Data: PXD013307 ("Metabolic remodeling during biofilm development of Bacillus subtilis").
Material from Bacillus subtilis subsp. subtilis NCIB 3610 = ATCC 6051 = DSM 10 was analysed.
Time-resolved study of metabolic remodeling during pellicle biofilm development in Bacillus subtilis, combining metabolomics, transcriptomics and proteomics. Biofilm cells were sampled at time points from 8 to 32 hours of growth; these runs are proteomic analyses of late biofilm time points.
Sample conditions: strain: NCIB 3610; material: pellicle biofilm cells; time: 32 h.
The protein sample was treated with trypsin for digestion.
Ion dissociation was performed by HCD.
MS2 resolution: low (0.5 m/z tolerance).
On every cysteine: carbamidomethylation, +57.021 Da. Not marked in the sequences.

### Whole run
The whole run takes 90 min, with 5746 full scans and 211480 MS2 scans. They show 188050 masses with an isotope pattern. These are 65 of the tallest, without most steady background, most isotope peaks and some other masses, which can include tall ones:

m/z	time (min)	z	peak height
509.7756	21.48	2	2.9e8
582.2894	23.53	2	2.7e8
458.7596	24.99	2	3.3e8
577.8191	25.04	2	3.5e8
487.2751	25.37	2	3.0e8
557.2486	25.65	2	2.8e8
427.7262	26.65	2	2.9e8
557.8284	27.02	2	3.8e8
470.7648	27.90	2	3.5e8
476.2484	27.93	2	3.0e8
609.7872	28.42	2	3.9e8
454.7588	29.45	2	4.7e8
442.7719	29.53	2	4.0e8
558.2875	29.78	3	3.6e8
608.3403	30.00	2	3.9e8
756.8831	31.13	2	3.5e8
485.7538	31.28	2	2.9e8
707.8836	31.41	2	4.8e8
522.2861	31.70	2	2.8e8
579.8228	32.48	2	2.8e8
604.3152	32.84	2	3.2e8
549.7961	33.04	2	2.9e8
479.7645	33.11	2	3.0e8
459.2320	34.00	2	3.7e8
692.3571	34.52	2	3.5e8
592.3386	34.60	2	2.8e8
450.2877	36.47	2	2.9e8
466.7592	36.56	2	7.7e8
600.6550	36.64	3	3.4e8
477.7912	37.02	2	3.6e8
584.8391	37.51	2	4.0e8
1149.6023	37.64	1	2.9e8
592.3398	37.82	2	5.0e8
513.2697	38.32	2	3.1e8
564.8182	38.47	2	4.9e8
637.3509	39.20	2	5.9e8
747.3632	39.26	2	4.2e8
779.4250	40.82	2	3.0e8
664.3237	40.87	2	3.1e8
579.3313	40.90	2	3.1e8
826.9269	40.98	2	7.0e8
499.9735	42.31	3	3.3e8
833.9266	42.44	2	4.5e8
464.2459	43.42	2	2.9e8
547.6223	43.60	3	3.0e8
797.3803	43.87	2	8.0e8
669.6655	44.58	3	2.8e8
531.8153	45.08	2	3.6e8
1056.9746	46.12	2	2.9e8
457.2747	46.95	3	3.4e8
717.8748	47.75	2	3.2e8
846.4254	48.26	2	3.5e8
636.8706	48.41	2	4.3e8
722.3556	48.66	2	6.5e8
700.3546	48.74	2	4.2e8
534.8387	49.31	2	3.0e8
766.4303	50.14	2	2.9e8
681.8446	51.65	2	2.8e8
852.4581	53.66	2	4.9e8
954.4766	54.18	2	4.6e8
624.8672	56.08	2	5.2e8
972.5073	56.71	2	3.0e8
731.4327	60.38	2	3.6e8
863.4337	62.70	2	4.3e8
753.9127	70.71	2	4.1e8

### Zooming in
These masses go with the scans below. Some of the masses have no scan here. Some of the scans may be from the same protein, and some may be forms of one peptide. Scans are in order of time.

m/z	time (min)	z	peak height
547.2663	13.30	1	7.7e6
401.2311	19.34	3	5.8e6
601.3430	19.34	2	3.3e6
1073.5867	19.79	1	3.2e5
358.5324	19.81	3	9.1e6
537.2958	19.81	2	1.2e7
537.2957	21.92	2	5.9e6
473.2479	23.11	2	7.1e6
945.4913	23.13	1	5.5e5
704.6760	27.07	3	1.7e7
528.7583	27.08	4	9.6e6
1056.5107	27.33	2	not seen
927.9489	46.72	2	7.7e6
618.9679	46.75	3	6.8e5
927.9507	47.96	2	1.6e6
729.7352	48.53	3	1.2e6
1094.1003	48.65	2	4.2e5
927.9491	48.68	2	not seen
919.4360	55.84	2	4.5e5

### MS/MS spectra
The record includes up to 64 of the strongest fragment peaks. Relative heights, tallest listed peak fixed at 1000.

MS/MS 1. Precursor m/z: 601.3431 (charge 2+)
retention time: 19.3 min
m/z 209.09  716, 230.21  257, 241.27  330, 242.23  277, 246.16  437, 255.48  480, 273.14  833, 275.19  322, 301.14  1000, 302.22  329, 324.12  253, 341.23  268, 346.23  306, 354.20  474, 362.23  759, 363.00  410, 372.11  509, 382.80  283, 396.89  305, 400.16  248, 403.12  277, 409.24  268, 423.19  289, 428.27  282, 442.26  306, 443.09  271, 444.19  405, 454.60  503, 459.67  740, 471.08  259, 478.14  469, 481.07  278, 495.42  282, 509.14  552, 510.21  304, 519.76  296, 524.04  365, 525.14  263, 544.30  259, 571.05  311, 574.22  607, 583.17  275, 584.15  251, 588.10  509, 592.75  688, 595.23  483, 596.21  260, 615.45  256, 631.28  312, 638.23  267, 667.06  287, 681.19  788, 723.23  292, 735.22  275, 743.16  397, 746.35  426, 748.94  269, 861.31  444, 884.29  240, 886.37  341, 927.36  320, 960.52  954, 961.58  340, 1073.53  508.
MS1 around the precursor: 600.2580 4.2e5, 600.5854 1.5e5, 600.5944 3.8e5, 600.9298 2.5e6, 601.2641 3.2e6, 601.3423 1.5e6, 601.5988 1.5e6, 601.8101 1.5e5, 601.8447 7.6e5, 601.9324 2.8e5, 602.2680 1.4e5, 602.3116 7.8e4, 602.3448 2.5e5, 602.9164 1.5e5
Best hit: KLVDDGDIAKK
Probability: 99%
Peak labels: 275.19 y2; 324.12 b3-NH3; 341.23 b3; 346.23 y3; 428.27 a4; 481.07 y9^2; 574.22 y5; 631.28 y6; 743.16 b7; 746.35 y7; 861.31 y8; 927.36 b9; 960.52 y9; 961.58 y9 13C; 1073.53 y10

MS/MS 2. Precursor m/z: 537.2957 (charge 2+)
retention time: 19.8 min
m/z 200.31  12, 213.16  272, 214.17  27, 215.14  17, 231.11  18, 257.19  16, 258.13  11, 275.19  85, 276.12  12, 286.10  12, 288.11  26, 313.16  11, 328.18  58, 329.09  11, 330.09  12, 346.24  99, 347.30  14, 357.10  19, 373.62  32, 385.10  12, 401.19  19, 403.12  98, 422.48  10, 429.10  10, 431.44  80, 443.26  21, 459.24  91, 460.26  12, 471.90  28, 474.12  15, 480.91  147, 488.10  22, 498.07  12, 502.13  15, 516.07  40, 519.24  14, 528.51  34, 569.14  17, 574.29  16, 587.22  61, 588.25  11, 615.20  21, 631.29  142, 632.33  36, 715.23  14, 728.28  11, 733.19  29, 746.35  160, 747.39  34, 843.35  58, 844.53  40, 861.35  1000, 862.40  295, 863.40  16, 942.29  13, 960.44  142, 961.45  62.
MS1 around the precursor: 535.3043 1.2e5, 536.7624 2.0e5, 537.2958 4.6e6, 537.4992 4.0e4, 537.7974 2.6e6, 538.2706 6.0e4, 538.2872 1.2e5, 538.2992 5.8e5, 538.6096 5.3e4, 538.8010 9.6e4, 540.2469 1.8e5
Relative to scan 1, the neutral mass is about 128.09 Da lighter. Recurring here: that scan's y2, y3, y6, y7, y8, y9 and y9^2. Shifted by that mass: that scan's b3 to 213.16 (b2 here), b7 to 615.20 (b6 here).
Best hit: LVDDGDIAKK
Probability: 99%
Peak labels: 213.16 b2; 275.19 y2; 346.24 y3; 373.62 y7^2; 431.44 y8^2; 443.26 b4; 459.24 y4; 460.26 y4 13C; 471.90 y9-H2O^2; 480.91 y9^2; 587.22 a6; 615.20 b6; 631.29 y6; 632.33 y6 13C; 746.35 y7; 747.39 y7 13C; 843.35 y8-H2O; 844.53 y8-H2O 13C; 861.35 y8; 862.40 y8 13C; 960.44 y9; 961.45 y9 13C

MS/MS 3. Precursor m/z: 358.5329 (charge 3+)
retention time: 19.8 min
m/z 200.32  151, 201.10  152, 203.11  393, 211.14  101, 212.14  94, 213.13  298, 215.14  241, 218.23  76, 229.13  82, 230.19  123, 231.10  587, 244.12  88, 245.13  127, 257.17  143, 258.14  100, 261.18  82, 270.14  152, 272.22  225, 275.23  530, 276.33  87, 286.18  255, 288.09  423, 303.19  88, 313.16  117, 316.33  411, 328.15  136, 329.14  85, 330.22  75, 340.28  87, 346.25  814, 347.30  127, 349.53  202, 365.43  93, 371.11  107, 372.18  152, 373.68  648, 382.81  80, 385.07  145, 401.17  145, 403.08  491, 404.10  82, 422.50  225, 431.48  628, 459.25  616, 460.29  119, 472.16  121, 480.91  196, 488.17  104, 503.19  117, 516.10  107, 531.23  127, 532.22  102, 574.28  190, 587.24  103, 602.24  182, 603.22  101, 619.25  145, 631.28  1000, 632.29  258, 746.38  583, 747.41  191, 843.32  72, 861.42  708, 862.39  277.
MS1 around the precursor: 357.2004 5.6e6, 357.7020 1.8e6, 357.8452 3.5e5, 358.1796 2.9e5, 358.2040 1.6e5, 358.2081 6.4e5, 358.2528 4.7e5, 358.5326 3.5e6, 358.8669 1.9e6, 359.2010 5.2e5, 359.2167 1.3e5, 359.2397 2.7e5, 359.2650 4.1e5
Same neutral mass as scan 2, at another charge and at about the same time. Shared peaks include that scan's y3, y4, y6, y7, y7^2, y8, y8^2 and y9^2.
Best hit: LVDDGDIAKK
Probability: 99%
Peak labels: 213.13 b2; 230.19 y4^2; 257.17 y2-H2O; 275.23 y2; 288.09 y5^2 or y8^3; 316.33 y6^2; 328.15 b3; 346.25 y3; 373.68 y7^2; 431.48 y8^2; 459.25 y4; 460.29 y4 13C; 480.91 y9^2; 574.28 y5; 631.28 y6; 632.29 y6 13C; 746.38 y7; 747.41 y7 13C; 843.32 y8-H2O; 861.42 y8; 862.39 y8 13C

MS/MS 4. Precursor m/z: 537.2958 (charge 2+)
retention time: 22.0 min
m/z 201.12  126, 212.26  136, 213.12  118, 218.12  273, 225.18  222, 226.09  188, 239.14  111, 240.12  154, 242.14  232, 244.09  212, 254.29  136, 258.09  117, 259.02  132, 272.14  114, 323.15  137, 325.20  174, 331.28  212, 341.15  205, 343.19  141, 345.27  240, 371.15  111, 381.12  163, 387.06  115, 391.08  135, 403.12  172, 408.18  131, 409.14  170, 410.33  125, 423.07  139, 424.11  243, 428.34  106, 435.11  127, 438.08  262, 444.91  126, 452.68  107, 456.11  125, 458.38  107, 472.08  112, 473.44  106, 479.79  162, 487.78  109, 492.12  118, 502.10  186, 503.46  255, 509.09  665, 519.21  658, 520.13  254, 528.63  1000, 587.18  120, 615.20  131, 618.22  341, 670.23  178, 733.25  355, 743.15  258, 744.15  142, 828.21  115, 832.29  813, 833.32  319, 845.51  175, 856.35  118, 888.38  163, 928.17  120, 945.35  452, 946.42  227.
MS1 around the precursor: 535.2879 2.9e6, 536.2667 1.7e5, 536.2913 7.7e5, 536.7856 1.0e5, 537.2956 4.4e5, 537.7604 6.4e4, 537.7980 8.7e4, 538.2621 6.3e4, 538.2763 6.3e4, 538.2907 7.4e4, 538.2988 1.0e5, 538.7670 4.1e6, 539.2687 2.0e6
Compared with scan 1, this peptide measures about 128.09 Da lighter. Shared peaks include scan 1's b3. Moved by the same mass: that scan's y3 to 218.12 (y2 here), y7 to 618.22 (y6 here), y8 to 733.25 (y7 here), y9 to 832.29 (y8 here), y10 to 945.35 (y9 here).
Best hit: KLVDDGDIAK
Probability: 99%
Peak labels: 218.12 y2; 225.18 b2-NH3; 242.14 b2; 323.15 b3-H2O; 331.28 y3; 341.15 b3; 456.11 b4; 528.63 precursor-H2O^2; 618.22 y6; 733.25 y7; 832.29 y8; 833.32 y8 13C; 856.35 b8; 945.35 y9; 946.42 y9 13C

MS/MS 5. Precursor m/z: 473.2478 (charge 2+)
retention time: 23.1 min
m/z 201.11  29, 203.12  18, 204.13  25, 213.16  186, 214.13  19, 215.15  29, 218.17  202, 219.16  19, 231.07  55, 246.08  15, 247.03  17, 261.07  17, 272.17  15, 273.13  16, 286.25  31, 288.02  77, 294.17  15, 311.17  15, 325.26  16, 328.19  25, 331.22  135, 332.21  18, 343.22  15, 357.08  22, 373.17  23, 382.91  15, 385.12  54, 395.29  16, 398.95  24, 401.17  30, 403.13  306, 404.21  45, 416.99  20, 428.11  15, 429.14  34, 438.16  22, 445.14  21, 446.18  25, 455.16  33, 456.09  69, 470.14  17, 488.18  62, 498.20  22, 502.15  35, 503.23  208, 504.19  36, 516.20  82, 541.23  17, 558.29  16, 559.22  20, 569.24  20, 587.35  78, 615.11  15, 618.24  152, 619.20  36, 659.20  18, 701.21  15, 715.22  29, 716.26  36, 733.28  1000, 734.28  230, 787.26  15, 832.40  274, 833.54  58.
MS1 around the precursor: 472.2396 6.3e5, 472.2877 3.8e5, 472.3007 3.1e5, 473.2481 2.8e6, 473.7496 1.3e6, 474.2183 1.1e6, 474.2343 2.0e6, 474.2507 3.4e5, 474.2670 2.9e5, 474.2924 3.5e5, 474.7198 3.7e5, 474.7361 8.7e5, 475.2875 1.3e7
Compared with scan 2, the neutral mass is about 128.10 Da lighter. Shared peaks include scan 2's b2. Shifted by that mass: that scan's y3 to 218.17 (y2 here), y4 to 331.22 (y3 here), y6 to 503.23 (y5 here), y7 to 618.24 (y6 here), y8 to 733.28 (y7 here).
Best hit: LVDDGDIAK
Probability: 99%
Peak labels: 201.11 y2-NH3; 213.16 b2; 218.17 y2; 328.19 b3; 331.22 y3; 429.14 y4-NH3; 446.18 y4; 503.23 y5; 504.19 y5 13C; 618.24 y6; 619.20 y6 13C; 715.22 y7-H2O; 716.26 y7-NH3; 733.28 y7; 734.28 y7 13C; 832.40 y8; 833.54 y8 13C

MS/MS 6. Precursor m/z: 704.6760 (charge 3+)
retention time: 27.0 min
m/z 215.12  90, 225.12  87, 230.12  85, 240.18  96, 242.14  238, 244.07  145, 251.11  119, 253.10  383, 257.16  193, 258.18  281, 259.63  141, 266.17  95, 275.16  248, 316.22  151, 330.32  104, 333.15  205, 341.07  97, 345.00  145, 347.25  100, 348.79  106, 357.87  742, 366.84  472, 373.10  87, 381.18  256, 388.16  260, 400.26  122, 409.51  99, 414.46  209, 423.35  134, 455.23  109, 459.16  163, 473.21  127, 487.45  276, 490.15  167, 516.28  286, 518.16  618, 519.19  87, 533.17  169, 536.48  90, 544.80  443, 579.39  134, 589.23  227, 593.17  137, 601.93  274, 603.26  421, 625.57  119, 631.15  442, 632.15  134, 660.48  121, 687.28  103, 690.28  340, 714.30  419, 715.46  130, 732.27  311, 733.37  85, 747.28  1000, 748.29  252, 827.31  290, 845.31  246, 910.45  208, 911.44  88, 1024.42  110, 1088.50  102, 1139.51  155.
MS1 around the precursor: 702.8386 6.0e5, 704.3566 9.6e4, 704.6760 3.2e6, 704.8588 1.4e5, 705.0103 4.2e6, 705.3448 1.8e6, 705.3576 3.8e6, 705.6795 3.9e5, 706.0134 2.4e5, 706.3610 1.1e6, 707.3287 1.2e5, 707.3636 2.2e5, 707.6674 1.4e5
Best hit: DHQHITIQDNYGSSGALQK
Probability: 99%
Peak labels: 230.12 y4^2; 253.10 b2; 259.63 b4^2; 275.16 y2; 316.22 b5^2; 366.84 b6^2; 381.18 b3; 388.16 y3; 423.35 b7^2; 459.16 y4; 487.45 b8^2; 490.15 a4; 516.28 y5; 518.16 b4; 519.19 b4 13C; 544.80 b9^2; 601.93 b10^2; 603.26 y6; 631.15 b5; 632.15 b5 13C; 690.28 y7; 714.30 b6-H2O; 715.46 b6-H2O 13C; 732.27 b6; 733.37 b6 13C; 747.28 y8; 748.29 y8 13C; 827.31 b15^2 or b7-H2O; 845.31 b7; 910.45 y9 or b17-H2O^2; 1024.42 y10; 1088.50 b9; 1139.51 y11

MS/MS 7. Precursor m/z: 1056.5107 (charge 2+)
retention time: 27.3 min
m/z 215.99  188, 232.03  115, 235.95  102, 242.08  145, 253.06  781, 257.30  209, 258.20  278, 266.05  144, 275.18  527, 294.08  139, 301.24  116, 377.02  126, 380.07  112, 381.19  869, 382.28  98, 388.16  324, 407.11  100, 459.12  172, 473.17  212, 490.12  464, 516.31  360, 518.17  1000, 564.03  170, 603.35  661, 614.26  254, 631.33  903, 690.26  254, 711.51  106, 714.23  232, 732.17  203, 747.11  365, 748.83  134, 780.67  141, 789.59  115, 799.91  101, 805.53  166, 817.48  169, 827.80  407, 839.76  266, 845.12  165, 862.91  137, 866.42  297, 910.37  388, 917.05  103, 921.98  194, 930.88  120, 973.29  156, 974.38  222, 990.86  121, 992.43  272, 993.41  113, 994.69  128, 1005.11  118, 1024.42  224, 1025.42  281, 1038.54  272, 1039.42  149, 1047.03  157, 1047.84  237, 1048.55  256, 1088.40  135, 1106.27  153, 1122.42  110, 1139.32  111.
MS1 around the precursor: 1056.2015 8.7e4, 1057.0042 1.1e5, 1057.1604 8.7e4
Same neutral mass as scan 6, in a different charge state and at about the same time. The peaks in common include scan 6's y3, y4, y5, y6, y7, y8, y10 and y11.
Best hit: DHQHITIQDNYGSSGALQK
Probability: 99%
Peak labels: 253.06 b2; 258.20 y2-NH3; 275.18 y2; 381.19 b3; 382.28 b3 13C; 388.16 y3; 459.12 y4; 490.12 a4; 516.31 y5; 518.17 b4; 603.35 y6; 614.26 b5-NH3; 631.33 b5; 690.26 y7; 714.23 b6-H2O; 732.17 b6; 747.11 y8; 817.48 a7; 866.42 y16^2; 910.37 y9; 973.29 b8; 1024.42 y10; 1088.40 b9; 1139.32 y11

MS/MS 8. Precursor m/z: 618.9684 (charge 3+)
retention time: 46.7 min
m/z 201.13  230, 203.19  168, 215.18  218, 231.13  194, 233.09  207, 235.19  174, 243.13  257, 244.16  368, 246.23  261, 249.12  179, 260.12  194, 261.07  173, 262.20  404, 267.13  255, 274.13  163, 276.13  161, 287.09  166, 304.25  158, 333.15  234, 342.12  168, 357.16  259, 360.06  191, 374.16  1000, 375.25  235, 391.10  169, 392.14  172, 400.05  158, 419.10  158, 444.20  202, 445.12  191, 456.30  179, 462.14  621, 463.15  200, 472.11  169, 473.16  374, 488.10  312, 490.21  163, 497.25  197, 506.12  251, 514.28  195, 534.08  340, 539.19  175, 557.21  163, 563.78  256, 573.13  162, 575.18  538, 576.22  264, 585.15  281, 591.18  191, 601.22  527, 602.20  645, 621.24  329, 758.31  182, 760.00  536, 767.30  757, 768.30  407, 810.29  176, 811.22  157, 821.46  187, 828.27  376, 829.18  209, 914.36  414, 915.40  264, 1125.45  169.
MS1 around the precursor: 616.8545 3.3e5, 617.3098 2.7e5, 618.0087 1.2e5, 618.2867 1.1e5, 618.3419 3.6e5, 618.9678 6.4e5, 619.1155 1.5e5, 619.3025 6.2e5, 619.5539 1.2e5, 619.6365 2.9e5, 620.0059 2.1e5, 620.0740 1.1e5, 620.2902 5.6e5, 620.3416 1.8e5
Best hit: QISQGAGADLFFSAAEDK
Probability: 99%
Peak labels: 262.20 y2; 267.13 y5^2; 391.10 y3; 462.14 y4; 463.15 y4 13C; 514.28 b5 or y9^2; 557.21 a6; 585.15 b6; 602.20 y6-H2O; 767.30 y7; 768.30 y7 13C; 810.29 b9-H2O; 828.27 b9; 829.18 b9 13C; 914.36 y8; 915.40 y8 13C; 1125.45 y10-NH3

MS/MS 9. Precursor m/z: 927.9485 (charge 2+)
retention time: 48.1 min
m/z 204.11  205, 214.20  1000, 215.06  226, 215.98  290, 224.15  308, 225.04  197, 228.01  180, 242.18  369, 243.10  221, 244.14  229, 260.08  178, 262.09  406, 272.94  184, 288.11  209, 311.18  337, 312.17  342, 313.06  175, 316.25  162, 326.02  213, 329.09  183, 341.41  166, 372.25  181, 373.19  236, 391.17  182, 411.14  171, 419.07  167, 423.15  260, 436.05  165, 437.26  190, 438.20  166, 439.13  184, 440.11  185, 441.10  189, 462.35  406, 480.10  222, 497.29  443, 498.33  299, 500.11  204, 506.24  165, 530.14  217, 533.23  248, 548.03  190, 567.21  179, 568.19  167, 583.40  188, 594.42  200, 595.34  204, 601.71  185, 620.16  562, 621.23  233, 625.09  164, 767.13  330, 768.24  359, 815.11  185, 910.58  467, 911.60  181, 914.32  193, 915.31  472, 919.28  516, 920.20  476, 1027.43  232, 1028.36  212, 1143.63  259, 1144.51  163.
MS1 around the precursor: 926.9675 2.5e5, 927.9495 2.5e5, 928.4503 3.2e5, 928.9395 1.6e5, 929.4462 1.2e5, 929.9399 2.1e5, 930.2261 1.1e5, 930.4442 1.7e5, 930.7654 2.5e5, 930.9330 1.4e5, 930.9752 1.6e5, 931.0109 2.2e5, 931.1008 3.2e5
Same neutral mass as scan 8, in a different charge state. Recurring here: that scan's y2, y3, y4, y7 and y8.
Best hit: QISQGAGADLFFSAAEDK
Probability: 99%
Peak labels: 214.20 a2; 224.15 b2-H2O; 242.18 b2; 244.14 y2-H2O; 262.09 y2; 311.18 b3-H2O; 312.17 b3-NH3; 329.09 b3; 373.19 y3-H2O; 391.17 y3; 439.13 b4-H2O; 440.11 b4-NH3; 462.35 y4; 497.29 b5-NH3; 533.23 y5; 567.21 b6-H2O; 620.16 y6; 621.23 y6 13C; 767.13 y7; 914.32 y8; 919.28 precursor-H2O^2; 1027.43 y9

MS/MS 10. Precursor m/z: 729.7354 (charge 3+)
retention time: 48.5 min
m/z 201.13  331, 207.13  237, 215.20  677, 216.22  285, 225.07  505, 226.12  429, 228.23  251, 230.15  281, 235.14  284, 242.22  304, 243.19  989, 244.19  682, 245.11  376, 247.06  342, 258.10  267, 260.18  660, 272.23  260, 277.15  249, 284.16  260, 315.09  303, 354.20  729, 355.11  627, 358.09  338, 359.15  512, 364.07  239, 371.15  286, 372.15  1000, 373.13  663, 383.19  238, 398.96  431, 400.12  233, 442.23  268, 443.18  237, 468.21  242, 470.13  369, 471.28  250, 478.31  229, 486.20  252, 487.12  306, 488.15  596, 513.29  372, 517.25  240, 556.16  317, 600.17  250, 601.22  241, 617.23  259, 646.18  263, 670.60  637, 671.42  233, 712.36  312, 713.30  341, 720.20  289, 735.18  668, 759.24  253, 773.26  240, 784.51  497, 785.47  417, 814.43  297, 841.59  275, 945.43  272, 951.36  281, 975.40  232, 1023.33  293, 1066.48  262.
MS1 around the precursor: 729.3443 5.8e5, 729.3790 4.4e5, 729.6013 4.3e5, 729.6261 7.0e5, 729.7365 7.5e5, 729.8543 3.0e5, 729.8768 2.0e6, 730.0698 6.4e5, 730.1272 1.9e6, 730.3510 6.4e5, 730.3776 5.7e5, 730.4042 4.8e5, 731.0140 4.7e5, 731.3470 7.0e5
Best hit: KVTLTISAAASAQDALEEIQK
Probability: 98%
Peak labels: 228.23 b2; 258.10 y2-NH3; 272.23 b5^2; 372.15 b7^2; 442.23 b4; 517.25 y4; 646.18 y5; 759.24 y6; 814.43 b8; 945.43 y8

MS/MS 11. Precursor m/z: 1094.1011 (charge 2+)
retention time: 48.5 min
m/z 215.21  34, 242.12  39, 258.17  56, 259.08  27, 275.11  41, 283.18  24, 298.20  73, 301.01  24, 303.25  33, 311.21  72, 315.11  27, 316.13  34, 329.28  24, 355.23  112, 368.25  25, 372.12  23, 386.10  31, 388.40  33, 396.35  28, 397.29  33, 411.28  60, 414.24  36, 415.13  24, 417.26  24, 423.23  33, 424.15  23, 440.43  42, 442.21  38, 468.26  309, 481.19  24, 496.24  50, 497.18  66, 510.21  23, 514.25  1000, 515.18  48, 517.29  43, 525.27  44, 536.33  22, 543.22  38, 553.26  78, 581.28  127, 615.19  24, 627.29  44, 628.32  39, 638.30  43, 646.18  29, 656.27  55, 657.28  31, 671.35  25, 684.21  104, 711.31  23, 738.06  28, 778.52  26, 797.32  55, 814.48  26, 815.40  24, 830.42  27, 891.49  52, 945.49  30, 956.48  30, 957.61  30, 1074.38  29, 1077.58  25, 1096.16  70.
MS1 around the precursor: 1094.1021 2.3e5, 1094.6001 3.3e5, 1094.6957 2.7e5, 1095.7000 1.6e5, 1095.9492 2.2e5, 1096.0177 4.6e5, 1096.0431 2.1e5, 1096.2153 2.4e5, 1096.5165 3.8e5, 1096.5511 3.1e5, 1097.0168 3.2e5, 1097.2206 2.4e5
Same neutral mass as scan 10, at another charge and at about the same time. Recurring here: scan 10's b4, b8, y4, y5 and y8.
Best hit: KVTLTISAAASAQDALEEIQK
Probability: 99%
Peak labels: 258.17 y2-NH3; 275.11 y2; 311.21 b3-H2O; 329.28 b3; 388.40 y3; 414.24 a4; 442.21 b4; 517.29 y4; 525.27 b5-H2O; 543.22 b5; 638.30 b6-H2O; 646.18 y5; 656.27 b6; 657.28 b6 13C; 797.32 b8-NH3; 814.48 b8; 830.42 y7; 945.49 y8; 956.48 b10

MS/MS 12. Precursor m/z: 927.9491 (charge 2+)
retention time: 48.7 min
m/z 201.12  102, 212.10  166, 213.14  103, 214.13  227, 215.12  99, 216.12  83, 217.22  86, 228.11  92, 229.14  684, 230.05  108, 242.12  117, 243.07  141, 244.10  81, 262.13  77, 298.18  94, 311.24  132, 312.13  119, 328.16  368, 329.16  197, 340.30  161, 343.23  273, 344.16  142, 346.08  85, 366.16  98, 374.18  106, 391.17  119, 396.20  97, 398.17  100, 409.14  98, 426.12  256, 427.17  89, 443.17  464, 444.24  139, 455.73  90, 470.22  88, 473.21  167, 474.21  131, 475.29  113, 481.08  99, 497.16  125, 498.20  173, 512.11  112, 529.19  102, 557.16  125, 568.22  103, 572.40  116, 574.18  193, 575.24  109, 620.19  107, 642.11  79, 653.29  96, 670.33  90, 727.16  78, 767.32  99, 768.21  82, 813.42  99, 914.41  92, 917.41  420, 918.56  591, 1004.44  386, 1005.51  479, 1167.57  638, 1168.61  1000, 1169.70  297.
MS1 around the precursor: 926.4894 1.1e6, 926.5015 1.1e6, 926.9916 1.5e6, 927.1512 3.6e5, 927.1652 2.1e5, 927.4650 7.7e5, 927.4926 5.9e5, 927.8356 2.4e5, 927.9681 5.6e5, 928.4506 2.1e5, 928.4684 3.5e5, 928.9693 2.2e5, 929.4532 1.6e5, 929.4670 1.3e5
Same neutral mass as scan 8, at another charge, but 2 min later. Recurring here: scan 8's y2, y3, y7 and y8.
Best hit: QISQGAGADLFFSAAEDK
Probability: 90%
Peak labels: 214.13 a2; 242.12 b2; 262.13 y2; 311.24 b3-H2O; 374.18 y3-NH3; 391.17 y3; 497.16 b5-NH3; 557.16 a6; 568.22 b6-NH3; 620.19 y6; 642.11 b7; 767.32 y7; 914.41 y8; 918.56 precursor-H2O^2

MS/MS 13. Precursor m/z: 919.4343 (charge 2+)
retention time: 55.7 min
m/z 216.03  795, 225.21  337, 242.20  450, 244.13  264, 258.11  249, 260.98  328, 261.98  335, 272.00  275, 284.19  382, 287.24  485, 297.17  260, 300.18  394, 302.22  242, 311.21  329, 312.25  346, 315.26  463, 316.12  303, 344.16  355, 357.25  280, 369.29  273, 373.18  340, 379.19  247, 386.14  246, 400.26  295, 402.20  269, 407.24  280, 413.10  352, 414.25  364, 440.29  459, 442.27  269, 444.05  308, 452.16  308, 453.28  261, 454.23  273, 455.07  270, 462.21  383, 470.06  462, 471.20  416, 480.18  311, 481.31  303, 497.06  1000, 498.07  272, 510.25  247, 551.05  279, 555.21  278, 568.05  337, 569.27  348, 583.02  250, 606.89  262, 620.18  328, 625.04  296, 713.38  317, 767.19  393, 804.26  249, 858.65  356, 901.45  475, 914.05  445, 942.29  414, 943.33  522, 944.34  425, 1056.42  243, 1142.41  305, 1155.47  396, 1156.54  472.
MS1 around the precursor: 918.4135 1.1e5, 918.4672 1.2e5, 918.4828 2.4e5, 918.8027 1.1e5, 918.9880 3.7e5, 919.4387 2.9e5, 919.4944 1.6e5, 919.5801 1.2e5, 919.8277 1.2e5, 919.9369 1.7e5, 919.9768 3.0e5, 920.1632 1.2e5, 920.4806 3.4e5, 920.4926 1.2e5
Relative to scan 9, the neutral mass is about 17.03 Da lighter. Recurring here: that scan's y2, y4, y6 and y7. Moved by the same mass: that scan's b2 to 225.21, b3 to 312.25.
Best hit: [-17.0265]-QISQGAGADLFFSAAEDK
Probability: 99%
Peak labels: 225.21 b2; 244.13 y2-H2O; 261.98 y2; 284.19 a3; 312.25 b3; 440.29 b4; 462.21 y4; 480.18 b5-NH3; 497.06 b5; 498.07 b5 13C; 551.05 b6-NH3; 568.05 b6; 620.18 y6; 625.04 b7; 767.19 y7; 1142.41 y10

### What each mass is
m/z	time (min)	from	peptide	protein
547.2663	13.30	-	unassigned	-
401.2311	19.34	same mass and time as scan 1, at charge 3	KLVDDGDIAKK	yvgL
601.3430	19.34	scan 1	KLVDDGDIAKK	yvgL
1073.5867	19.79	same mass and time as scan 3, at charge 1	LVDDGDIAKK	yvgL
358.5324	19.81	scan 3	LVDDGDIAKK	yvgL
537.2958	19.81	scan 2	LVDDGDIAKK	yvgL
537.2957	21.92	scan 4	KLVDDGDIAK	yvgL
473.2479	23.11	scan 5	LVDDGDIAK	yvgL
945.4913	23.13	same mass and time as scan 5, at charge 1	LVDDGDIAK	yvgL
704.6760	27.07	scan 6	DHQHITIQDNYGSSGALQK	yvgL
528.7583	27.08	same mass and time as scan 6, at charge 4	DHQHITIQDNYGSSGALQK	yvgL
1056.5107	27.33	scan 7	DHQHITIQDNYGSSGALQK	yvgL
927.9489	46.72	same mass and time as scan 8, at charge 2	QISQGAGADLFFSAAEDK	yvgL
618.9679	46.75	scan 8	QISQGAGADLFFSAAEDK	yvgL
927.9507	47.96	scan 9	QISQGAGADLFFSAAEDK	yvgL
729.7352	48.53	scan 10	KVTLTISAAASAQDALEEIQK	yvgL
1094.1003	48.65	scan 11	KVTLTISAAASAQDALEEIQK	yvgL
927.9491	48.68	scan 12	QISQGAGADLFFSAAEDK	yvgL
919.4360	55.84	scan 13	[-17.0265]-QISQGAGADLFFSAAEDK	yvgL

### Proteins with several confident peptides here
- Scans 1, 2, 3, 4, 5, 6, 7, 8, 9, 10, 11, 12 and 13: 7 peptides of Putative ABC transporter substrate-binding lipoprotein YvgL (yvgL, O32208). These scans cover residues 33-53, 58-94 and 97-107 of its 260 residues.